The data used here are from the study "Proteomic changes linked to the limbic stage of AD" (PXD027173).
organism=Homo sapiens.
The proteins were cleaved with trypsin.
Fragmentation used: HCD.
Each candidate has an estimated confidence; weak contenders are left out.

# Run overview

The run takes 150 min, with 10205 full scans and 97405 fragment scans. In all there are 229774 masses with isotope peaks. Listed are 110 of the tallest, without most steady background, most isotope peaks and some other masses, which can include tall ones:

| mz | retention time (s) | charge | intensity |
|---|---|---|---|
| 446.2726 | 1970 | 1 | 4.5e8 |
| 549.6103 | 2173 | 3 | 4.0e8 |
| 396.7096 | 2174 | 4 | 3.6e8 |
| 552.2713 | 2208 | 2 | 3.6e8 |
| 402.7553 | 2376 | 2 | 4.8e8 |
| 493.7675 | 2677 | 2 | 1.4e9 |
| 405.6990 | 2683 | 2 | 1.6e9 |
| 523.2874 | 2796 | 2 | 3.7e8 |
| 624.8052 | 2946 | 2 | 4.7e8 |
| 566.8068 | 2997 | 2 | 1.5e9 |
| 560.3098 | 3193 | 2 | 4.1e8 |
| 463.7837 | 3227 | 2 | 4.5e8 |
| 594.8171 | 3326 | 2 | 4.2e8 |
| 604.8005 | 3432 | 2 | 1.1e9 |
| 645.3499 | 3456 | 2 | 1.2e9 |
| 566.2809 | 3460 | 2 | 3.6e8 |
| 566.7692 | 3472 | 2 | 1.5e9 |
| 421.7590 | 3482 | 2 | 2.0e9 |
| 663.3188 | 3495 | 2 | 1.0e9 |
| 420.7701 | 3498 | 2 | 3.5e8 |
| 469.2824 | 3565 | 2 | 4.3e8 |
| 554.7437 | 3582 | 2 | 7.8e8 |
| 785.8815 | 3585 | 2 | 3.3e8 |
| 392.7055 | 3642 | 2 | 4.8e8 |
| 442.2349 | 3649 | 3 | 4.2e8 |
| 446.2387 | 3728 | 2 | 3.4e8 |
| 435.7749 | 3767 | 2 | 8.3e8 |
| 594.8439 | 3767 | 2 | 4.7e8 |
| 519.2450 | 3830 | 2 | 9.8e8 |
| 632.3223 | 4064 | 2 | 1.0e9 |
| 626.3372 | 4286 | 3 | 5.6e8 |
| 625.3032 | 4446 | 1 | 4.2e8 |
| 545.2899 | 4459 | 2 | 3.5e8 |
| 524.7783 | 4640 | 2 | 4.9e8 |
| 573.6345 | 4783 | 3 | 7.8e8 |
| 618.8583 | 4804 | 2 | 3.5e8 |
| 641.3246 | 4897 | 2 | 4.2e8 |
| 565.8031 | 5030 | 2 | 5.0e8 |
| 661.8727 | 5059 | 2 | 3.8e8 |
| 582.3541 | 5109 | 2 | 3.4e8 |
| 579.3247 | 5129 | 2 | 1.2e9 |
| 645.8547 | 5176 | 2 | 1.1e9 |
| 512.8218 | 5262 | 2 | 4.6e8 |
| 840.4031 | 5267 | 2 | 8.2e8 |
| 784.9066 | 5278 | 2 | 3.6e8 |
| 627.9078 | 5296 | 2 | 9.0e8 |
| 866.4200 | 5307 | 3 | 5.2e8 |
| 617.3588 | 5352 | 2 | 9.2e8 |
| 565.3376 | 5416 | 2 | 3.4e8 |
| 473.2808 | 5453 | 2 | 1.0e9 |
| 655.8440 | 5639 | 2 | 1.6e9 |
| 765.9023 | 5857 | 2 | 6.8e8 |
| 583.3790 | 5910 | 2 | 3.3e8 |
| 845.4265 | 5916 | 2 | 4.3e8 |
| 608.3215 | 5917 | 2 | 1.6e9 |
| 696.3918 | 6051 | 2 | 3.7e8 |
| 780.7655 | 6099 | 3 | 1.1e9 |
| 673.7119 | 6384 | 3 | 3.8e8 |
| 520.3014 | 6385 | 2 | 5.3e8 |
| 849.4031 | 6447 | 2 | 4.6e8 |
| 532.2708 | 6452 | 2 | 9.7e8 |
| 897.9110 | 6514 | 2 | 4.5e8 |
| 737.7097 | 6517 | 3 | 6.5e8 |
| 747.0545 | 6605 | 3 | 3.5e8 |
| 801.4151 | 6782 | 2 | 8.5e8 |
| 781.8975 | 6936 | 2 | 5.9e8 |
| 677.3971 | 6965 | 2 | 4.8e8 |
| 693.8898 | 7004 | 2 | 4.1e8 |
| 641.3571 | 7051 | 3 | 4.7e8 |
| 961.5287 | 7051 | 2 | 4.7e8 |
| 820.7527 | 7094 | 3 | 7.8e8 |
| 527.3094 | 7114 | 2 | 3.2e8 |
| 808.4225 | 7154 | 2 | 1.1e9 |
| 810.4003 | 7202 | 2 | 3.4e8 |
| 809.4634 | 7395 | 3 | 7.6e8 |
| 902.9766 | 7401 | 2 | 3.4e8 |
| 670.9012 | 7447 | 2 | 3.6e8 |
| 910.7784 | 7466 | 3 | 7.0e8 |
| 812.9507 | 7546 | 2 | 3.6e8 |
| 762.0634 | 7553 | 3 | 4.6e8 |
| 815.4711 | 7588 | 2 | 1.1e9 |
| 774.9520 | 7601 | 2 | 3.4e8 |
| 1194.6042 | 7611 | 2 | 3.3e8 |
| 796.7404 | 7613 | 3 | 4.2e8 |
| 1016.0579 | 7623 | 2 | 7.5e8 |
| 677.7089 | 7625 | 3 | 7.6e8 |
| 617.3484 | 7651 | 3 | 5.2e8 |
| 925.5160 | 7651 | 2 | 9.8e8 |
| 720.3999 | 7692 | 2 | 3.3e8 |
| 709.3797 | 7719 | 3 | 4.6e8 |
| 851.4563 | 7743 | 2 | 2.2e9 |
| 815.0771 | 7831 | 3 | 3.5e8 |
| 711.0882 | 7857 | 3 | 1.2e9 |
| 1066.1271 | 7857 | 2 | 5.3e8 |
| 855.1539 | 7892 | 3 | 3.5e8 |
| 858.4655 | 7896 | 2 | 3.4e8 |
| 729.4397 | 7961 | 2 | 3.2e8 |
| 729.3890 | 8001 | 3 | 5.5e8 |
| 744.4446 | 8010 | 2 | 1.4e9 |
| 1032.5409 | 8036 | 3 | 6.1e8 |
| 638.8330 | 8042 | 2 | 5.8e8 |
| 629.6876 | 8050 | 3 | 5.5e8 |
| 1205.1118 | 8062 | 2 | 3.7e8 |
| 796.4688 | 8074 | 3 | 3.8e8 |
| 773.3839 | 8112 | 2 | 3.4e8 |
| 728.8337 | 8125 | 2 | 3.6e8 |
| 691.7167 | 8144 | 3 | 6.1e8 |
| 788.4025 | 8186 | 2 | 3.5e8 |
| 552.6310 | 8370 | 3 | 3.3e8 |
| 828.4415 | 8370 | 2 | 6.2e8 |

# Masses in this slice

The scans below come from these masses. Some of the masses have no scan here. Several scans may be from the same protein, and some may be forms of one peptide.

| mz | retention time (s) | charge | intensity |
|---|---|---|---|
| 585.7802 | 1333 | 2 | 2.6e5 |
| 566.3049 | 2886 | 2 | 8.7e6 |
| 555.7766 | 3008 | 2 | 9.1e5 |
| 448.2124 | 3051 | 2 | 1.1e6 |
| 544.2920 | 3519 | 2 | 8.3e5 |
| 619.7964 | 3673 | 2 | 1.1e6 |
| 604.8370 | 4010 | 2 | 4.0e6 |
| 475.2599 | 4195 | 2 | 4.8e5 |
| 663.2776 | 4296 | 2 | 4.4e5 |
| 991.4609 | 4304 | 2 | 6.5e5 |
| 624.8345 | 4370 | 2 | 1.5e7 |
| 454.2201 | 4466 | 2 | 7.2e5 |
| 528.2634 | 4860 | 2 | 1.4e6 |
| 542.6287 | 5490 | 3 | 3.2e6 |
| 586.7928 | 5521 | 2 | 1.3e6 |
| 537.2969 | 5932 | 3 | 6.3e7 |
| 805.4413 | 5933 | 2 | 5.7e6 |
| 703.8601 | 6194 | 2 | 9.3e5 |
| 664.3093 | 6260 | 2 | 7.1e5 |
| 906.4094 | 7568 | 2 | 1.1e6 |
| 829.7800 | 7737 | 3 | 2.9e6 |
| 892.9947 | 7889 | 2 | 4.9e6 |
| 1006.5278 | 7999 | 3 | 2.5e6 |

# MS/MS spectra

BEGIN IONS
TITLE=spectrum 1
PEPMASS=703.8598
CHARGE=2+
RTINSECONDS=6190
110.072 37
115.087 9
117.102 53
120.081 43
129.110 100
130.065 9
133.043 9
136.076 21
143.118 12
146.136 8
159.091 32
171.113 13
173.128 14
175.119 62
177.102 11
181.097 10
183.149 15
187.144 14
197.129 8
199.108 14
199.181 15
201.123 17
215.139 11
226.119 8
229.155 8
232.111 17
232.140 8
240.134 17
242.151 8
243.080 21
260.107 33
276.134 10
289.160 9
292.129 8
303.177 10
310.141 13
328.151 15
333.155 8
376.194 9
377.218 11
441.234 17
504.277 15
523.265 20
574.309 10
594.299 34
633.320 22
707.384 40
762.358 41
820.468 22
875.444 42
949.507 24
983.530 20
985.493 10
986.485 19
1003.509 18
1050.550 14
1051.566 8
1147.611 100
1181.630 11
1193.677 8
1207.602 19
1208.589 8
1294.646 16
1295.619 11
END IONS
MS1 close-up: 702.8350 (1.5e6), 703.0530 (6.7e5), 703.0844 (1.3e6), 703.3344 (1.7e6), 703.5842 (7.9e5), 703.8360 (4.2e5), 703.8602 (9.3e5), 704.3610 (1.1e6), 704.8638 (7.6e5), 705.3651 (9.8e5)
Interpretation: VC(cam)PTEIIAFSNR
P(correct): 99%
Source protein: Peroxiredoxin-2 (PRDX2, P32119)
Peak annotations: y1 = 175.119, y2 = 289.160, y3 = 376.194, y4 = 523.265, y5 = 594.299, y6 = 707.384, y7 = 820.468, y8 = 949.507, y9 = 1050.550, y10 = 1147.611, y10++ = 574.309, b2 = 260.107, a2 = 232.111, int. PTE-H2O = 310.141, int. PTE = 328.151, int. PTEI = 441.234, immonium F = 120.081, immonium C(cam) = 133.043

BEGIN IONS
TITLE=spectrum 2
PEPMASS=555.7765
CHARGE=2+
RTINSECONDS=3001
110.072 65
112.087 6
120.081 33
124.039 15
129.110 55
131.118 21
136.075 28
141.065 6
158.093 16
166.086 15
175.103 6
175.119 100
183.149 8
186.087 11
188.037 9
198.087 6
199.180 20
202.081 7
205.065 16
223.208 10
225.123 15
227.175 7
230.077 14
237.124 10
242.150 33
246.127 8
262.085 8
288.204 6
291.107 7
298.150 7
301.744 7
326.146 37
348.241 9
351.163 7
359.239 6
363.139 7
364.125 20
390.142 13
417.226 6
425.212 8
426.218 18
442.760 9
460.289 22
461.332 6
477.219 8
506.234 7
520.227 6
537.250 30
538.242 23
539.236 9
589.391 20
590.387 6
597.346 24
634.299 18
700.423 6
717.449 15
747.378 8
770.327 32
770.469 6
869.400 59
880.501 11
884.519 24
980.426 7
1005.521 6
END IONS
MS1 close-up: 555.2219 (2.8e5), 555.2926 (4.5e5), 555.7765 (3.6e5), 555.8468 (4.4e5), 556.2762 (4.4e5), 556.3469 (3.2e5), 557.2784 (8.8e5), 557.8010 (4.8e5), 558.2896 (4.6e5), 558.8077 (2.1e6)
Interpretation: IQVSEESYR
P(correct): 99%
Source protein: Adenylate cyclase type 9 (ADCY9, O60503)
Peak annotations: y1 = 175.119, y3 = 425.212, y6 = 770.327, y7 = 869.400, b2 = 242.150, y1-NH3 = 158.093, y8-NH3 = 980.426, b2-NH3 = 225.123, immonium R-NH3 = 112.087, immonium Y = 136.075

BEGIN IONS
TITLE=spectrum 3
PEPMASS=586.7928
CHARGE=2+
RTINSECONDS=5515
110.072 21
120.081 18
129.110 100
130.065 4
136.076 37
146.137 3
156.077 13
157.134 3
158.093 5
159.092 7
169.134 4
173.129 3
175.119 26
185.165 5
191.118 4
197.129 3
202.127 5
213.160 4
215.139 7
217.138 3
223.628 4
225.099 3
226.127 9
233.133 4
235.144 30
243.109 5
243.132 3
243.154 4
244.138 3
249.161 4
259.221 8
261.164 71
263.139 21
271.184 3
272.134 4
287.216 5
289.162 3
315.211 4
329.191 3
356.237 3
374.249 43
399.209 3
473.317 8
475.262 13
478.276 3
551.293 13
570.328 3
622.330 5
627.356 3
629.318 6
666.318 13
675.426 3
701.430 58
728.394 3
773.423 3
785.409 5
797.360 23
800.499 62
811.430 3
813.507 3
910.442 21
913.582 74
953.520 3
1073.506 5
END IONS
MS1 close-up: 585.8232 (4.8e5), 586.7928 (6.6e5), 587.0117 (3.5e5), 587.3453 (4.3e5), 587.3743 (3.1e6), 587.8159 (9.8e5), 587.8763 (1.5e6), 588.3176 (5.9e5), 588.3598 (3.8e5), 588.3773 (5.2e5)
Interpretation: VYIMDVYNR
P(correct): 99%
Source protein: Histone deacetylase 11 (HDAC11, Q96DB2)
Peak annotations: y1 = 175.119, y2 = 289.162, y4 = 551.293, y5 = 666.318, y6 = 797.360, y7 = 910.442, y8 = 1073.506, b2 = 263.139, y1-NH3 = 158.093, y2-NH3 = 272.134, a2 = 235.144, immonium Y = 136.076

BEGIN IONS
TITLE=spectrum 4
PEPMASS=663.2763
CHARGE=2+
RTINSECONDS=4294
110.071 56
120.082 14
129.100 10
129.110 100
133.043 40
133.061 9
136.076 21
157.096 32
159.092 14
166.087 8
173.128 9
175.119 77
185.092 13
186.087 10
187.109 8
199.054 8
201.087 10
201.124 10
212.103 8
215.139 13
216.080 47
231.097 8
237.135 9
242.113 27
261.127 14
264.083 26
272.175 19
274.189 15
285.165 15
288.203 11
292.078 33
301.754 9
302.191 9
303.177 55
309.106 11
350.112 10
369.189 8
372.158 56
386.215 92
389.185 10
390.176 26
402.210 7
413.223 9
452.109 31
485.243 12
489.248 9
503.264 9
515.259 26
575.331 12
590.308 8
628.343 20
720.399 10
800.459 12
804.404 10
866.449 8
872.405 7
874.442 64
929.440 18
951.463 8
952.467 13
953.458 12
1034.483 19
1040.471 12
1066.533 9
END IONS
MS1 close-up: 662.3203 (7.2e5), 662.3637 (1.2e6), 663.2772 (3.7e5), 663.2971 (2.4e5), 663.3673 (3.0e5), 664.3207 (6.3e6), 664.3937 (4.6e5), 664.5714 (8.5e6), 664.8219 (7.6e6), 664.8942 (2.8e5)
Interpretation: C(cam)MC(cam)PLYDPNR
P(correct): 90%
Source protein: Gigaxonin (GAN, Q9H2C0)
Peak annotations: y1 = 175.119, y3 = 386.215, y7 = 874.442, b2 = 292.078, b3 = 452.109, y3-NH3 = 369.189, a1 = 133.043, a2 = 264.083, immonium Y = 136.076

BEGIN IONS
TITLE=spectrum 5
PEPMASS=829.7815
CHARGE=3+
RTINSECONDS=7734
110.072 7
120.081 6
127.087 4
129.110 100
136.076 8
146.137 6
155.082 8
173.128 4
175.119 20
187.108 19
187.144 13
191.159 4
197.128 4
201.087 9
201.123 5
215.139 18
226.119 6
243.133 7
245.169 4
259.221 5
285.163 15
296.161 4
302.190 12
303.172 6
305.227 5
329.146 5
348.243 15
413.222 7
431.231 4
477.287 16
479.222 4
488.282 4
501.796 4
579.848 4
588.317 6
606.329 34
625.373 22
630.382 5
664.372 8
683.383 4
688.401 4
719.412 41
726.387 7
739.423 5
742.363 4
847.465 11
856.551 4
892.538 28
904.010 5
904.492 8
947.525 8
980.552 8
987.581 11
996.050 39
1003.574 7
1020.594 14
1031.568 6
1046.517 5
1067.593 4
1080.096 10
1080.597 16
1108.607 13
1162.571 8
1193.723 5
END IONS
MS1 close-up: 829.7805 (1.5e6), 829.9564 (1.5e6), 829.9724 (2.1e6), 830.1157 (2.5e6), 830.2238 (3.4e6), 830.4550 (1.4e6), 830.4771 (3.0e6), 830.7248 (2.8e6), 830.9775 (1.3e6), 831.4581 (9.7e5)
Interpretation: N(deam)GVGPAPSLSELDLRPPSPINLSR
P(correct): 85%
Source protein: Proline-rich transmembrane protein 3 (PRRT3, Q5FWE3)
Peak annotations: y1 = 175.119, y9 = 980.552, y11++ = 625.373, y13++ = 739.423, y15++ = 847.465, y16++ = 904.010, y17++ = 947.525, y18++ = 996.050, y19++ = 1031.568, y20++ = 1080.096, y21++ = 1108.607, b4 = 329.146, b6-H2O = 479.222, int. GPA = 226.119, int. PPSPIN = 606.329, y20++ 13C = 1080.597

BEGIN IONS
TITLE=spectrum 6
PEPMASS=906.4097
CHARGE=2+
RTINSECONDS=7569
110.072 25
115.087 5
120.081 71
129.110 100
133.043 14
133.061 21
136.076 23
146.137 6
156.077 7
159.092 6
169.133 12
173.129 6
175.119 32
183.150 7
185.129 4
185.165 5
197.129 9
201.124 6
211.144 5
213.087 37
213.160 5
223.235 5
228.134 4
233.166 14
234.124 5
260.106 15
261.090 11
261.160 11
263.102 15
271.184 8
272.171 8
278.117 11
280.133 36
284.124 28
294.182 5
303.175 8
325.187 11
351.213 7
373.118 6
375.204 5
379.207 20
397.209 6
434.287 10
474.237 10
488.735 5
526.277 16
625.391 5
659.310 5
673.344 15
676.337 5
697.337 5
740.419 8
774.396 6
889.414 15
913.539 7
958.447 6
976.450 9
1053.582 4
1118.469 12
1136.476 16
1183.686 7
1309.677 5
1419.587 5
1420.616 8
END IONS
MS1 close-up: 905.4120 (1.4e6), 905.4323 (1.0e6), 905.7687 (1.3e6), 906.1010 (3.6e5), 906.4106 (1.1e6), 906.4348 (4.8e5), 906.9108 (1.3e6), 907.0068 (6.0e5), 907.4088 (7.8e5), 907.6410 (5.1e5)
Interpretation: AAHVFFTDSC(cam)PDALFN
P(correct): 99%
Source protein: Syntaxin-binding protein 1 (STXBP1, P61764)
Peak annotations: y1 = 133.061, y2 = 280.133, y6 = 676.337, b4 = 379.207, b5 = 526.277, b6 = 673.344, b7 = 774.396, b8 = 889.414, b9 = 976.450, b9++ = 488.735, b10 = 1136.476, b13 = 1419.587, y2-NH3 = 263.102, y3-H2O = 375.204, y6-NH3 = 659.310, b9-H2O = 958.447, b10-H2O = 1118.469, a2 = 115.087, a4 = 351.213, int. PDA = 284.124, int. C(cam)PD = 373.118, int. PDAL = 397.209, immonium H = 110.072, immonium F = 120.081, immonium C(cam) = 133.043

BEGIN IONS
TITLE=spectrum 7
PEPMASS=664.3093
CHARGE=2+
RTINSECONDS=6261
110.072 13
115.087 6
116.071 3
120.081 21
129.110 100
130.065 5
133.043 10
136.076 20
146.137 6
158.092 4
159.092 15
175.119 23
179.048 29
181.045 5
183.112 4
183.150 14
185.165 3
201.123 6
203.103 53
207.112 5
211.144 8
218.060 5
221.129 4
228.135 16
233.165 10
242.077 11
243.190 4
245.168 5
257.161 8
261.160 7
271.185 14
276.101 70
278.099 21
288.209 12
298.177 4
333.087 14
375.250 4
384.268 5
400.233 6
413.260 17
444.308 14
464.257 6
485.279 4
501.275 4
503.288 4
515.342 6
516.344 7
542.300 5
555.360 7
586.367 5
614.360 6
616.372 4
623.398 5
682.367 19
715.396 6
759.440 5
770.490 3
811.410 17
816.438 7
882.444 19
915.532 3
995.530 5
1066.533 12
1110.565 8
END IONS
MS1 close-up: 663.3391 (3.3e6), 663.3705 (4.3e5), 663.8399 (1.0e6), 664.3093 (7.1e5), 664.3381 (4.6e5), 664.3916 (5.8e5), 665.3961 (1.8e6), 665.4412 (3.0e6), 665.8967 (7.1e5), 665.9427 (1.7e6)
Interpretation: GC(cam)DLAEGGFFVR
P(correct): 99%
Source protein: Actin-binding LIM protein 2 (ABLIM2, Q6H8Q1)
Peak annotations: y1 = 175.119, y6 = 682.367, y7 = 811.410, y8 = 882.444, y9 = 995.530, y10 = 1110.565, b2 = 218.060, b3 = 333.087, y1-NH3 = 158.092, y2-NH3 = 257.161, immonium F = 120.081, immonium C(cam) = 133.043

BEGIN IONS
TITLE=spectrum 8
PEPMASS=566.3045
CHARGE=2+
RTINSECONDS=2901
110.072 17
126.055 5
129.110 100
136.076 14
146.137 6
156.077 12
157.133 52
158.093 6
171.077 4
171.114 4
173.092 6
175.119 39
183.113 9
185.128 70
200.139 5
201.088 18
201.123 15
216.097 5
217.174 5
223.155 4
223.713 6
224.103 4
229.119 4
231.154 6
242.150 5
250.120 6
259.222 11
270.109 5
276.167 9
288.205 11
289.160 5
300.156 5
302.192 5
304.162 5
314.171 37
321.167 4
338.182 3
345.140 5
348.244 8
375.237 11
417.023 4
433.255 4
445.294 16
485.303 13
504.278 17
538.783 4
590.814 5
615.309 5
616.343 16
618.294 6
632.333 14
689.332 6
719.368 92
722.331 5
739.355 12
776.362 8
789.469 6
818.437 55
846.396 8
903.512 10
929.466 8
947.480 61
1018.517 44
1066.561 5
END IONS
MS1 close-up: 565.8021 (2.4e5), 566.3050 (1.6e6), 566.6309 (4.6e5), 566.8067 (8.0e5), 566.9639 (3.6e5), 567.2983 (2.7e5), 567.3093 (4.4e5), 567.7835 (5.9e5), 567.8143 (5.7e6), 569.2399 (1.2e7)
Interpretation: IAEVSQEVTR
P(correct): 99%
Source protein: Syntaxin-binding protein 1 (STXBP1, P61764)
Peak annotations: y1 = 175.119, y2 = 276.167, y3 = 375.237, y4 = 504.278, y5 = 632.333, y6 = 719.368, y7 = 818.437, y8 = 947.480, y9 = 1018.517, b2 = 185.128, b3 = 314.171, y1-NH3 = 158.093, y5-NH3 = 615.309, y8-H2O = 929.466, a2 = 157.133, int. AE-CO = 173.092, int. VT-H2O = 183.113, int. AE = 201.088, int. VT = 201.123, int. SQ = 216.097, int. EV = 229.119, int. AEV = 300.156, int. SQE = 345.140

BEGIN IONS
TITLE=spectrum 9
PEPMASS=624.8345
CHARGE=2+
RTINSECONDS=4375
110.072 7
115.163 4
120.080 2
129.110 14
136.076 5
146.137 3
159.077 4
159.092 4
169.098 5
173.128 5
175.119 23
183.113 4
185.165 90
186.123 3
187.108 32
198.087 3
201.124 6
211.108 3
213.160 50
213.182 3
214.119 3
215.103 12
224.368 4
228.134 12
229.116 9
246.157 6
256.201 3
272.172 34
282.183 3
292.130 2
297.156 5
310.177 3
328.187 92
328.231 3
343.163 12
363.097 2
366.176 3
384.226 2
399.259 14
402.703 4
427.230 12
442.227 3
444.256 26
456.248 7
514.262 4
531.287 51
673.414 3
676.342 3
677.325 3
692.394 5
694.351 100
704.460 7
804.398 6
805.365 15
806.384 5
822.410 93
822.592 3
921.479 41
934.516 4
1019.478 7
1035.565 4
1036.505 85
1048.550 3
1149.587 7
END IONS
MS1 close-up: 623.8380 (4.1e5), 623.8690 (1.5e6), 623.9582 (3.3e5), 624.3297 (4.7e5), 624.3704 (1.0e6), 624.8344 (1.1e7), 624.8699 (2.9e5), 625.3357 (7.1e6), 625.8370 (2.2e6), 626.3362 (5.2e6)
Interpretation: VLDVQYSPTAR
P(correct): 99%
Source protein: Cell adhesion molecule 4 (CADM4, Q8NFZ8)
Peak annotations: y1 = 175.119, y2 = 246.157, y4 = 444.256, y5 = 531.287, y6 = 694.351, y7 = 822.410, y8 = 921.479, y9 = 1036.505, y10 = 1149.587, b2 = 213.160, b3 = 328.187, y4-NH3 = 427.230, y5-NH3 = 514.262, y6-H2O = 676.342, y6-NH3 = 677.325, y7-H2O = 804.398, y7-H2O++ = 402.703, y9-NH3 = 1019.478, b3-H2O = 310.177, a2 = 185.165, int. DV-CO = 187.108, int. LD-CO = 201.124, int. DV = 215.103, int. VQ = 228.134, int. LD = 229.116, int. QY = 292.130, int. DVQ = 343.163, int. LDVQ = 456.248, immonium Y = 136.076

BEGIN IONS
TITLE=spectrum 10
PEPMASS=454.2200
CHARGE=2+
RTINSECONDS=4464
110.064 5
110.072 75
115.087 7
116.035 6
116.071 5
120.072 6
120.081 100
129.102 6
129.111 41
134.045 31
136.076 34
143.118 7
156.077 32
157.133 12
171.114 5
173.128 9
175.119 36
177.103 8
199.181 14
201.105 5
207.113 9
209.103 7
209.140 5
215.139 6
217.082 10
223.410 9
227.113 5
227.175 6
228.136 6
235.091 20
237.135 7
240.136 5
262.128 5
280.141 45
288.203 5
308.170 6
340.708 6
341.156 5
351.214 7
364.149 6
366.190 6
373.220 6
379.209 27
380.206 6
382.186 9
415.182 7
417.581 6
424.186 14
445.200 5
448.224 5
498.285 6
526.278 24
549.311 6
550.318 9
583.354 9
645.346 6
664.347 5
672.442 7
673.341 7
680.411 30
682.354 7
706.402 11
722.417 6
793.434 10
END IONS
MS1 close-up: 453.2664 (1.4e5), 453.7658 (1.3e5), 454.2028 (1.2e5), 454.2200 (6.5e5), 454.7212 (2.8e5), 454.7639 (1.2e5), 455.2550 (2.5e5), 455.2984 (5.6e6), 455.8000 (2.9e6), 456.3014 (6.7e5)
Relative to scan 6, the neutral mass is about 904.38 Da lighter. The peaks in common include that scan's b4, b5 and b6.
Interpretation: AAHVFFTD
P(correct): 98%
Source protein: Syntaxin-binding protein 1 (STXBP1, P61764)
Peak annotations: y1 = 134.045, y2 = 235.091, b3 = 280.141, b4 = 379.209, b5 = 526.278, b6 = 673.341, y1-H2O = 116.035, y2-H2O = 217.082, y3-H2O = 364.149, b3-H2O = 262.128, a2 = 115.087, a4 = 351.214, a5 = 498.285, int. AH = 209.103, int. HV-CO = 209.140, int. HV = 237.135, int. AHV = 308.170, immonium H = 110.072, immonium F = 120.081

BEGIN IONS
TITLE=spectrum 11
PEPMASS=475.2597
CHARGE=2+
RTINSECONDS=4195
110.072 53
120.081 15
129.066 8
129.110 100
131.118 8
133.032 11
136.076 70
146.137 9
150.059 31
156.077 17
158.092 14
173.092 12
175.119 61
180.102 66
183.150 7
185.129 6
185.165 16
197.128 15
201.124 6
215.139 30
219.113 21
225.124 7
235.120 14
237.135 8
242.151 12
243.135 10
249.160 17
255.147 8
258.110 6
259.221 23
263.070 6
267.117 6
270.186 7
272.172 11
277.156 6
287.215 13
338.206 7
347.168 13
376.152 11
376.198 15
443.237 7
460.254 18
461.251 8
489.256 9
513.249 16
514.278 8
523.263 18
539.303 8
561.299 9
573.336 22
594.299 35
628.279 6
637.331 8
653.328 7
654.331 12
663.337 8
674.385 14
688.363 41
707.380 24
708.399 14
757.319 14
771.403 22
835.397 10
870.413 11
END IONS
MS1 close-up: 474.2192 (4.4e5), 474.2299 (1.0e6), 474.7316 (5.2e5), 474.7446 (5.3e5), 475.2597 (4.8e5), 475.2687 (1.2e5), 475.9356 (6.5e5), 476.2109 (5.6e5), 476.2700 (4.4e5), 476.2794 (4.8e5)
Against scan 1, the neutral mass is about 457.20 Da lighter. Shared peaks include scan 1's y1, y3, y4, y5 and y6.
Interpretation: EIIAFSNR
P(correct): 99%
Source protein: Peroxiredoxin-2 (PRDX2, P32119)
Peak annotations: y1 = 175.119, y3 = 376.198, y4 = 523.263, y5 = 594.299, y6 = 707.380, b2 = 243.135, y1-NH3 = 158.092, b2-H2O = 225.124, b3-H2O = 338.206, a2 = 215.139, immonium F = 120.081

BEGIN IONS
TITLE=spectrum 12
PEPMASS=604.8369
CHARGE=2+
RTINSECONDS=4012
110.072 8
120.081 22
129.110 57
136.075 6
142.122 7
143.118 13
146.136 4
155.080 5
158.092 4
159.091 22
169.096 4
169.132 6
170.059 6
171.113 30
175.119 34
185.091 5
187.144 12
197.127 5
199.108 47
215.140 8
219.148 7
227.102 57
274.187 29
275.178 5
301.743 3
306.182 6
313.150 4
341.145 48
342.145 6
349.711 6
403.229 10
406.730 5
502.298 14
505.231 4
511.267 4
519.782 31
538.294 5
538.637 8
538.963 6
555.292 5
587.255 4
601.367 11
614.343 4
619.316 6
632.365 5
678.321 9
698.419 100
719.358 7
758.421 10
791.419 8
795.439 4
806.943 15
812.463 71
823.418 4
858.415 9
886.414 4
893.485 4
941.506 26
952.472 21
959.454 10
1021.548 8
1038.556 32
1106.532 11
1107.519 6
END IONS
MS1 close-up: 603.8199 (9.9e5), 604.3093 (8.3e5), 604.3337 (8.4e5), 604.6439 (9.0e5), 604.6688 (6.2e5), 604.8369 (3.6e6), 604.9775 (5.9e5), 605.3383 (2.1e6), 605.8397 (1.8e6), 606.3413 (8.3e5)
Interpretation: VAPENPVVEVR
P(correct): 99%
Source protein: Cell adhesion molecule 4 (CADM4, Q8NFZ8)
Peak annotations: y1 = 175.119, y2 = 274.187, y3 = 403.229, y4 = 502.298, y5 = 601.367, y6 = 698.419, y6++ = 349.711, y7 = 812.463, y7++ = 406.730, y8 = 941.506, y9 = 1038.556, y9++ = 519.782, b2 = 171.113, y1-NH3 = 158.092, y7-NH3 = 795.439, y9-NH3++ = 511.267, a2 = 143.118, int. AP = 169.096, int. PV-CO = 169.132, int. PV = 197.127, int. PE-CO = 199.108, int. PE = 227.102, int. PEN = 341.145

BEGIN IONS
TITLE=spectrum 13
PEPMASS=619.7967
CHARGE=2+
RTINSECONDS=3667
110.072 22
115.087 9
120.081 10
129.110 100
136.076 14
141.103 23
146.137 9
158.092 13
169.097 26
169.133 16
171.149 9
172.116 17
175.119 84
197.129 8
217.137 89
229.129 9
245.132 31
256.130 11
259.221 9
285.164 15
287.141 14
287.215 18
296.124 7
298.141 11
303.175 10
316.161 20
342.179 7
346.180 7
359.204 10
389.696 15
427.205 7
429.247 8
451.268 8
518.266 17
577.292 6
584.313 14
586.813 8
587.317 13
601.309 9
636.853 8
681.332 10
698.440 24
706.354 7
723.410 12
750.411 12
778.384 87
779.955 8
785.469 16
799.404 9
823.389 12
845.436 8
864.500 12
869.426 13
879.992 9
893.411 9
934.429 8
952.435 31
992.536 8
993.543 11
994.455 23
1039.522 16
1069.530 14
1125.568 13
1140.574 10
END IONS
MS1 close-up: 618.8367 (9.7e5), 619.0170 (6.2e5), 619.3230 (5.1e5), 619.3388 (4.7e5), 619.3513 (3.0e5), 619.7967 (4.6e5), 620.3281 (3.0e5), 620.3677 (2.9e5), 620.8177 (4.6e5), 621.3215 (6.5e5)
Interpretation: MLTDPYGSQAR
P(correct): 99%
Source protein: Proline-rich transmembrane protein 3 (PRRT3, Q5FWE3)
Peak annotations: y1 = 175.119, y5 = 518.266, y6 = 681.332, y7 = 778.384, y7++ = 389.696, y8 = 893.411, y9 = 994.455, b2 = 245.132, b3 = 346.180, y1-NH3 = 158.092, y2-NH3 = 229.129, a2 = 217.137, immonium Y = 136.076

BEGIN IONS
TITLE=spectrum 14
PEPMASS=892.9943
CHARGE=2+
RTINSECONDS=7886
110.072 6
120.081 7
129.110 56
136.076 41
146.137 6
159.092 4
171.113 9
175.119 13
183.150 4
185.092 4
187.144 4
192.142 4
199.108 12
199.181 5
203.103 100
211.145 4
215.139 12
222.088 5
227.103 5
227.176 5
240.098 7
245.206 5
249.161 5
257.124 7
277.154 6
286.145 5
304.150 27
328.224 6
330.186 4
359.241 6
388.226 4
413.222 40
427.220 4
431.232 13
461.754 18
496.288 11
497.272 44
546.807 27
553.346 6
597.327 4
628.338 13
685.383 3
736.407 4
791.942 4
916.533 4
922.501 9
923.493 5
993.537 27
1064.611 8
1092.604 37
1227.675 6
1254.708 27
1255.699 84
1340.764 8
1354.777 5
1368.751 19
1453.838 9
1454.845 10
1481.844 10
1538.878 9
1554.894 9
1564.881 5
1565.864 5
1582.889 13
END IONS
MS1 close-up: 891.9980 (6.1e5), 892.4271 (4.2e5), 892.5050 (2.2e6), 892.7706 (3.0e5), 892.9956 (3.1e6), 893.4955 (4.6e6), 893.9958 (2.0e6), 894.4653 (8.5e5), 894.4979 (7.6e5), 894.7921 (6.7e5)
Interpretation: REPLPSLEAVYLITPS
P(correct): 99%
Source protein: Syntaxin-binding protein 1 (STXBP1, P61764)
Peak annotations: y2 = 203.103, y3 = 304.150, b4 = 496.288, b8 = 922.501, b8++ = 461.754, b9 = 993.537, b9++ = 497.272, b10 = 1092.604, b10++ = 546.807, b11++ = 628.338, b12 = 1368.751, b13 = 1481.844, b14 = 1582.889, b14++ = 791.942, y2-H2O = 185.092, b14-H2O = 1564.881, b14-NH3 = 1565.864, a10 = 1064.611, a12 = 1340.764, a13 = 1453.838, a14 = 1554.894, int. AV = 171.113, int. PL-CO = 183.150, int. IT-CO = 187.144, int. TP = 199.108, int. LI-CO = 199.181, int. PL = 211.145, int. IT = 215.139, int. EP = 227.103, int. LI = 227.176, int. YL-CO = 249.161, int. YL = 277.154, int. LIT = 328.224, int. PSLE = 427.220, int. PSLEAV = 597.327, immonium Y = 136.076, a13 13C = 1454.845

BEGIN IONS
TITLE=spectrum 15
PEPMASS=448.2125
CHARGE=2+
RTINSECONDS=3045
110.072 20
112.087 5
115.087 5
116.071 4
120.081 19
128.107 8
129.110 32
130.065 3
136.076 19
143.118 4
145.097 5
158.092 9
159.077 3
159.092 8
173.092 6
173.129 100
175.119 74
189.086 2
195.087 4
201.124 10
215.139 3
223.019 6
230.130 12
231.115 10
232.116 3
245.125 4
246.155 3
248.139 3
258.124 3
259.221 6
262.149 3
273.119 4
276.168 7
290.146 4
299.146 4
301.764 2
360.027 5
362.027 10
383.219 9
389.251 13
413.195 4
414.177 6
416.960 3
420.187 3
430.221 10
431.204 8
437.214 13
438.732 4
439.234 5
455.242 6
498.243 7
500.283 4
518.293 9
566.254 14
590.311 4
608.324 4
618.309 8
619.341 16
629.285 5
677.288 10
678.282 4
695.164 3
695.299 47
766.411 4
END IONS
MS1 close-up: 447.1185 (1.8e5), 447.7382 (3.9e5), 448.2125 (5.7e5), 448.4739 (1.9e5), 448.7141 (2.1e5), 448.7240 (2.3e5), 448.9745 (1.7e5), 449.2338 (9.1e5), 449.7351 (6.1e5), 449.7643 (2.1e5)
Interpretation: SIEEFDR
P(correct): 99%
Source protein: Actin-binding LIM protein 2 (ABLIM2, Q6H8Q1)
Peak annotations: y1 = 175.119, y2 = 290.146, y3 = 437.214, y4 = 566.254, y5 = 695.299, b2 = 201.124, y1-NH3 = 158.092, y2-NH3 = 273.119, y3-NH3 = 420.187, y5-H2O = 677.288, a2 = 173.129, immonium R-NH3 = 112.087, immonium F = 120.081

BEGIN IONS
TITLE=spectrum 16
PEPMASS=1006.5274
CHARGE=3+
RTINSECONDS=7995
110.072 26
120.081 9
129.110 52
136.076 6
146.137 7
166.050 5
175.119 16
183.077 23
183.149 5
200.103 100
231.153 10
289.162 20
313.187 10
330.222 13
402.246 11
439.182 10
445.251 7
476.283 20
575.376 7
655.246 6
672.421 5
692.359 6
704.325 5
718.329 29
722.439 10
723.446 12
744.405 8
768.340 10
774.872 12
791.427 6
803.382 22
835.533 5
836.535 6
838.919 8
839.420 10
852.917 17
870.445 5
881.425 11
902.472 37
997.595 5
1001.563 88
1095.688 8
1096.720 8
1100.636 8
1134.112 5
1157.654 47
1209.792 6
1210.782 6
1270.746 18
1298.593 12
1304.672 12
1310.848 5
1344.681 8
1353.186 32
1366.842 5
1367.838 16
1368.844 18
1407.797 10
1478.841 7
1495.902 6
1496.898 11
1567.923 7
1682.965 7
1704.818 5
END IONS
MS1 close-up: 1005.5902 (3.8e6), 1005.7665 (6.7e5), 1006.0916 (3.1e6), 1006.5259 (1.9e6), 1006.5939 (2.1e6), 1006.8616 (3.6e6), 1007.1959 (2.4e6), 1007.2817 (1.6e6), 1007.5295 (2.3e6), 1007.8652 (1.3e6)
Interpretation: AQIPPEDSEIITNMAHLGVPIVTDSTLR
P(correct): 99%
Source protein: Syntaxin-binding protein 1 (STXBP1, P61764)
Peak annotations: y1 = 175.119, y4 = 476.283, y6 = 692.359, y7 = 791.427, y9 = 1001.563, y10 = 1100.636, y11 = 1157.654, y12 = 1270.746, y13 = 1407.797, y14 = 1478.841, y21++ = 1134.112, y24++ = 1304.672, y25++ = 1353.186, y25+++ = 902.472, b2 = 200.103, b3 = 313.187, y25-NH3++ = 1344.681, b2-NH3 = 183.077, int. PPED = 439.182, immonium H = 110.072

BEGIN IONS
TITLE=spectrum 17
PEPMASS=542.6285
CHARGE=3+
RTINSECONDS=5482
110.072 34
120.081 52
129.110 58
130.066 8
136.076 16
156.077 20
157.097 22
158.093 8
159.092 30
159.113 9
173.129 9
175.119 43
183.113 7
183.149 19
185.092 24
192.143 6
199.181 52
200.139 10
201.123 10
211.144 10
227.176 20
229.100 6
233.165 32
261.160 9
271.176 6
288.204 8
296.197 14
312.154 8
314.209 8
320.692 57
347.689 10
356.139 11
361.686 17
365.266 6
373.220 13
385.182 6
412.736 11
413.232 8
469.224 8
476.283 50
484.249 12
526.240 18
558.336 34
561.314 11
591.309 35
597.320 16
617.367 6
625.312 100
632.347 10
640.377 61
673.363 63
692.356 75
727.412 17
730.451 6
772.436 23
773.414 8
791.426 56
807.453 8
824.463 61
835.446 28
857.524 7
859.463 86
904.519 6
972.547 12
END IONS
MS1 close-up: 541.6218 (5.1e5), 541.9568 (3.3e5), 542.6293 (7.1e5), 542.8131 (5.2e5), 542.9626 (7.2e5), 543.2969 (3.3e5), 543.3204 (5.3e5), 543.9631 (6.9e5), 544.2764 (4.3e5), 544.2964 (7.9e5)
Compared with scan 16, this peptide measures about 1391.70 Da lighter. Recurring here: scan 16's y1, y4, y6 and y7.
Interpretation: M(ox)AHLGVPIVTDSTLR
P(correct): 95%
Source protein: Syntaxin-binding protein 1 (STXBP1, P61764)
Peak annotations: y1 = 175.119, y2 = 288.204, y4 = 476.283, y5 = 591.309, y6 = 692.356, y7 = 791.426, b3 = 356.139, b4 = 469.224, b5 = 526.240, b6 = 625.312, b7++ = 361.686, b8 = 835.446, y1-NH3 = 158.093, y2-NH3 = 271.176, y7-H2O = 773.414, b6-CH4SO = 561.314, a6 = 597.320, a8 = 807.453, int. IVT-H2O = 296.197, int. IVT = 314.209, immonium H = 110.072

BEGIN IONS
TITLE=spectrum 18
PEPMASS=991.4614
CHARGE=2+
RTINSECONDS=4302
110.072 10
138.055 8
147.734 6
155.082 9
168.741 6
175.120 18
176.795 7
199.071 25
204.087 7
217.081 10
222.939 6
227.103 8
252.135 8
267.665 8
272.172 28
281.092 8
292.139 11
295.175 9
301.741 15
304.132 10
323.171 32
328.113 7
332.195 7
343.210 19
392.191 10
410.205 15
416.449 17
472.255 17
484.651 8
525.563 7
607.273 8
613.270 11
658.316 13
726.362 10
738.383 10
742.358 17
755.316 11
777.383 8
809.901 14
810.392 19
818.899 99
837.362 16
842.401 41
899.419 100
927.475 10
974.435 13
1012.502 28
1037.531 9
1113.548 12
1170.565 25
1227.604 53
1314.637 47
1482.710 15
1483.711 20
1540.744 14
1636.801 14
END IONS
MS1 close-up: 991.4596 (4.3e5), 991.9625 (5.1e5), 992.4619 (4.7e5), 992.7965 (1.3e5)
Interpretation: DTEPGPASGGTLGPSGEEAPR
P(correct): 99%
Source protein: Protein MTSS 2 (MTSS2, Q765P7)
Peak annotations: y1 = 175.120, y2 = 272.172, y3 = 343.210, y4 = 472.255, y6 = 658.316, y8 = 842.401, y9 = 899.419, y10 = 1012.502, y11 = 1113.548, y12 = 1170.565, y13 = 1227.604, y14 = 1314.637, y16 = 1482.710, y18 = 1636.801, y18++ = 818.899, b2 = 217.081, b8 = 755.316, y18-H2O++ = 809.901, y18-NH3++ = 810.392, b2-H2O = 199.071, b3-H2O = 328.113, int. PG = 155.082, int. EP = 227.103, int. PGP = 252.135, int. PGPA = 323.171, int. PGPAS = 410.205, y16 13C = 1483.711

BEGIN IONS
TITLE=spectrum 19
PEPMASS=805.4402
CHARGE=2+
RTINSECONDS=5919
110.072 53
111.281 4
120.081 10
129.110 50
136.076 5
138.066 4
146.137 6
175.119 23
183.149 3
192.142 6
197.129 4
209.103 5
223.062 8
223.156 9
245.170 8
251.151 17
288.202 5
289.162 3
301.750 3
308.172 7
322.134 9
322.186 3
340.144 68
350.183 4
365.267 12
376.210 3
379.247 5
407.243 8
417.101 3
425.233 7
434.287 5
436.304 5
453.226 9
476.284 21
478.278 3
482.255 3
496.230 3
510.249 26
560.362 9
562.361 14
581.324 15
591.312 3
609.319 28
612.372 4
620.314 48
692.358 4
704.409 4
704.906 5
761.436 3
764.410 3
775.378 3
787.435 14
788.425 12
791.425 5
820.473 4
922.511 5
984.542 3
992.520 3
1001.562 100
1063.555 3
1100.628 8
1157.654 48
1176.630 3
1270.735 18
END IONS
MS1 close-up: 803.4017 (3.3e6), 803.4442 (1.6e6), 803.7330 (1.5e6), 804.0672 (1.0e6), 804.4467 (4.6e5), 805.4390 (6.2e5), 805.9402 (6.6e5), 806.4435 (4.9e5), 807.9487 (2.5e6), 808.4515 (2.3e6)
Relative to scan 17, this peptide measures about 16.00 Da lighter. The peaks in common include that scan's y1, y2, y4, y5, y6 and y7. Moved by the same mass: that scan's b3 to 340.144, b4 to 453.226, b5 to 510.249, b6 to 609.319.
Interpretation: MAHLGVPIVTDSTLR
P(correct): 99%
Source protein: Syntaxin-binding protein 1 (STXBP1, P61764)
Peak annotations: y1 = 175.119, y2 = 288.202, y4 = 476.284, y5 = 591.312, y6 = 692.358, y7 = 791.425, y9 = 1001.562, y10 = 1100.628, y11 = 1157.654, y12 = 1270.735, y13++ = 704.409, b3 = 340.144, b4 = 453.226, b5 = 510.249, b6 = 609.319, y9-NH3 = 984.542, b3-H2O = 322.134, a4 = 425.233, a5 = 482.255, a6 = 581.324, int. VP = 197.129, int. AH = 209.103, int. HL-CO = 223.156, int. HL = 251.151, int. HLG = 308.172, int. AHL = 322.186, int. HLGV = 407.243, immonium H = 110.072, y13++ 13C = 704.906

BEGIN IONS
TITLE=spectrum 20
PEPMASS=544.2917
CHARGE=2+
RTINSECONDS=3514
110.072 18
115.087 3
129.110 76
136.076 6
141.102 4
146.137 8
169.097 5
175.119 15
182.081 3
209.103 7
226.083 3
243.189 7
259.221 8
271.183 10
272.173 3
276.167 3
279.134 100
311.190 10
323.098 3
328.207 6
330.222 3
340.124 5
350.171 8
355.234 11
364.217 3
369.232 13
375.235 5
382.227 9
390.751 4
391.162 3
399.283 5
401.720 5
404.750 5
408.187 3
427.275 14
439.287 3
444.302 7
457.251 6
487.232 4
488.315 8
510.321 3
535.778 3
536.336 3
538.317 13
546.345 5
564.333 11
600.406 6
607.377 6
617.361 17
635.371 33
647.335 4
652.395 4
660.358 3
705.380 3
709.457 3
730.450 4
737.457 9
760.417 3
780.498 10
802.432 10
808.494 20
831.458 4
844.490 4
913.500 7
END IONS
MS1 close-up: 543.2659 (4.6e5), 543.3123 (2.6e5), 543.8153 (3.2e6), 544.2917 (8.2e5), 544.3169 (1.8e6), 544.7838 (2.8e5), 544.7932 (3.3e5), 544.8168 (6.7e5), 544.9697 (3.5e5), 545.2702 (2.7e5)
Interpretation: ENNIEIVTR
P(correct): 90%
Source protein: WASH complex subunit 5 (WASHC5, Q12768)
Peak annotations: y1 = 175.119, y2 = 276.167, y3 = 375.235, y4 = 488.315, y5 = 617.361, y6 = 730.450, y7 = 844.490, b2-H2O = 226.083, b3-H2O = 340.124, parent-NH3++ = 535.778

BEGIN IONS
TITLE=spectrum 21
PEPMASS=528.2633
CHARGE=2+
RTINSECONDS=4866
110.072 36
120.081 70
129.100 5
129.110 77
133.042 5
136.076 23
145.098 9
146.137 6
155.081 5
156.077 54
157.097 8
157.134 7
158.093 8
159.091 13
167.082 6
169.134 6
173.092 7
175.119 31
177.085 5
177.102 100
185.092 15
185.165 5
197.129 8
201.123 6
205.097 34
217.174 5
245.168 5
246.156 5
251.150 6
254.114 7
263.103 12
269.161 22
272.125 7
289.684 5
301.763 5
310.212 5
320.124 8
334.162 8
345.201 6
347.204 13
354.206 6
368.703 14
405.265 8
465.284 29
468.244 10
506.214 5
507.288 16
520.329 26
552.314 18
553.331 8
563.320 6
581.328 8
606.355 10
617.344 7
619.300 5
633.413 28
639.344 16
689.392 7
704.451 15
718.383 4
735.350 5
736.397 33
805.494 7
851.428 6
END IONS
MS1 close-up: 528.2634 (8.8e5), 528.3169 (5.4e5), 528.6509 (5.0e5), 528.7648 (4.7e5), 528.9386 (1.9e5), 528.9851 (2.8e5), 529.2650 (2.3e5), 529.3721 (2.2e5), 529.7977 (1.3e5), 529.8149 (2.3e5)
Interpretation: GFDPSSPVLH
P(correct): 99%
Source protein: Syntaxin-binding protein 1 (STXBP1, P61764)
Peak annotations: y1 = 156.077, y2 = 269.161, y4 = 465.284, y5 = 552.314, y6 = 639.344, y7 = 736.397, y7++ = 368.703, y8 = 851.428, b2 = 205.097, b3 = 320.124, y2-H2O = 251.150, y7-H2O = 718.383, a2 = 177.102, int. PS-CO = 157.097, int. PS-H2O = 167.082, int. PV-CO = 169.134, int. PS = 185.092, int. PV = 197.129, int. PSS-H2O = 254.114, int. FD = 263.103, int. PSS = 272.125, int. PVL = 310.212, int. PSSPV = 468.244, int. PSSPVL = 581.328, immonium H = 110.072, immonium F = 120.081

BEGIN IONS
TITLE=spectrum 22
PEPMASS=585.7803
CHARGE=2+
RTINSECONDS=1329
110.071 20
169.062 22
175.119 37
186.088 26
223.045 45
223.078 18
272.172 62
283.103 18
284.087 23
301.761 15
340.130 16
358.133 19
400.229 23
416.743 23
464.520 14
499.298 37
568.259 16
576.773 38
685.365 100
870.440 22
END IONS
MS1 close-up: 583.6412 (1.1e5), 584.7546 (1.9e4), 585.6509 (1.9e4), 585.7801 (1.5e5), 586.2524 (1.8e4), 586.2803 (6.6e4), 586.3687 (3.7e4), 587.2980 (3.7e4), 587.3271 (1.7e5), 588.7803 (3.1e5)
Interpretation: QGDGQGEVQPR
P(correct): 99%
Source protein: Proline-rich transmembrane protein 3 (PRRT3, Q5FWE3)
Peak annotations: y1 = 175.119, y2 = 272.172, y3 = 400.229, y4 = 499.298, y6 = 685.365, y8 = 870.440, b2 = 186.088, b4 = 358.133, b2-NH3 = 169.062, b3-H2O = 283.103, b3-NH3 = 284.087, b4-H2O = 340.130, parent-H2O++ = 576.773

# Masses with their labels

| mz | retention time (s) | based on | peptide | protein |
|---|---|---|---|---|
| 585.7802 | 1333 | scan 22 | QGDGQGEVQPR | PRRT3 |
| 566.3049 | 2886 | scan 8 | IAEVSQEVTR | STXBP1 |
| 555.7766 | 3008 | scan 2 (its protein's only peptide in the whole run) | IQVSEESYR | ADCY9 (rests on one peptide) |
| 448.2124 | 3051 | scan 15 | SIEEFDR | ABLIM2 |
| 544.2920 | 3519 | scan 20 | ENNIEIVTR | WASHC5 |
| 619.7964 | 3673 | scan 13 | MLTDPYGSQAR | PRRT3 |
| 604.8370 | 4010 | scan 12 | VAPENPVVEVR | CADM4 |
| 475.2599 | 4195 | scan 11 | EIIAFSNR | PRDX2 |
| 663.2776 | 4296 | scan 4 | C(cam)MC(cam)PLYDPNR | GAN |
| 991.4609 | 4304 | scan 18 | DTEPGPASGGTLGPSGEEAPR | MTSS2 |
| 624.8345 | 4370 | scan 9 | VLDVQYSPTAR | CADM4 |
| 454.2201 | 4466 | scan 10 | AAHVFFTD | STXBP1 |
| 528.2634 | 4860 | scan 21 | GFDPSSPVLH | STXBP1 |
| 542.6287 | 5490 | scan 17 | M(ox)AHLGVPIVTDSTLR | STXBP1 |
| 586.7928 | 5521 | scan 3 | VYIMDVYNR | HDAC11 |
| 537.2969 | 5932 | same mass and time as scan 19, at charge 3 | MAHLGVPIVTDSTLR | STXBP1 |
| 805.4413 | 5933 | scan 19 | MAHLGVPIVTDSTLR | STXBP1 |
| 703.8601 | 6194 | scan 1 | VC(cam)PTEIIAFSNR | PRDX2 |
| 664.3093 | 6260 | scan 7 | GC(cam)DLAEGGFFVR | ABLIM2 |
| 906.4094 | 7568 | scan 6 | AAHVFFTDSC(cam)PDALFN | STXBP1 |
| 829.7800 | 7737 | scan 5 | N(deam)GVGPAPSLSELDLRPPSPINLSR | PRRT3 |
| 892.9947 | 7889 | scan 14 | REPLPSLEAVYLITPS | STXBP1 |
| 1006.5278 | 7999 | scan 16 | AQIPPEDSEIITNMAHLGVPIVTDSTLR | STXBP1 |

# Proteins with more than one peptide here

- Scans 1 and 11: 2 peptides of Peroxiredoxin-2 (PRDX2, P32119). These scans cover residues 50-61 of its 198 residues.
- Scans 5, 13 and 22: 3 peptides of Proline-rich transmembrane protein 3 (PRRT3, Q5FWE3). These scans cover residues 521-531, 791-814 and 955-965 of its 981 residues.
- Scans 6, 8, 10, 14, 16, 17, 19 and 21: 7 peptides of Syntaxin-binding protein 1 (STXBP1, P61764). These scans cover residues 65-80, 101-116, 236-245, 296-305 and 430-457 of its 594 residues.
- Scans 7 and 15: 2 peptides of Actin-binding LIM protein 2 (ABLIM2, Q6H8Q1). These scans cover residues 54-65 and 589-595 of its 611 residues.
- Scans 9 and 12: 2 peptides of Cell adhesion molecule 4 (CADM4, Q8NFZ8). These scans cover residues 122-132 and 217-227 of its 388 residues.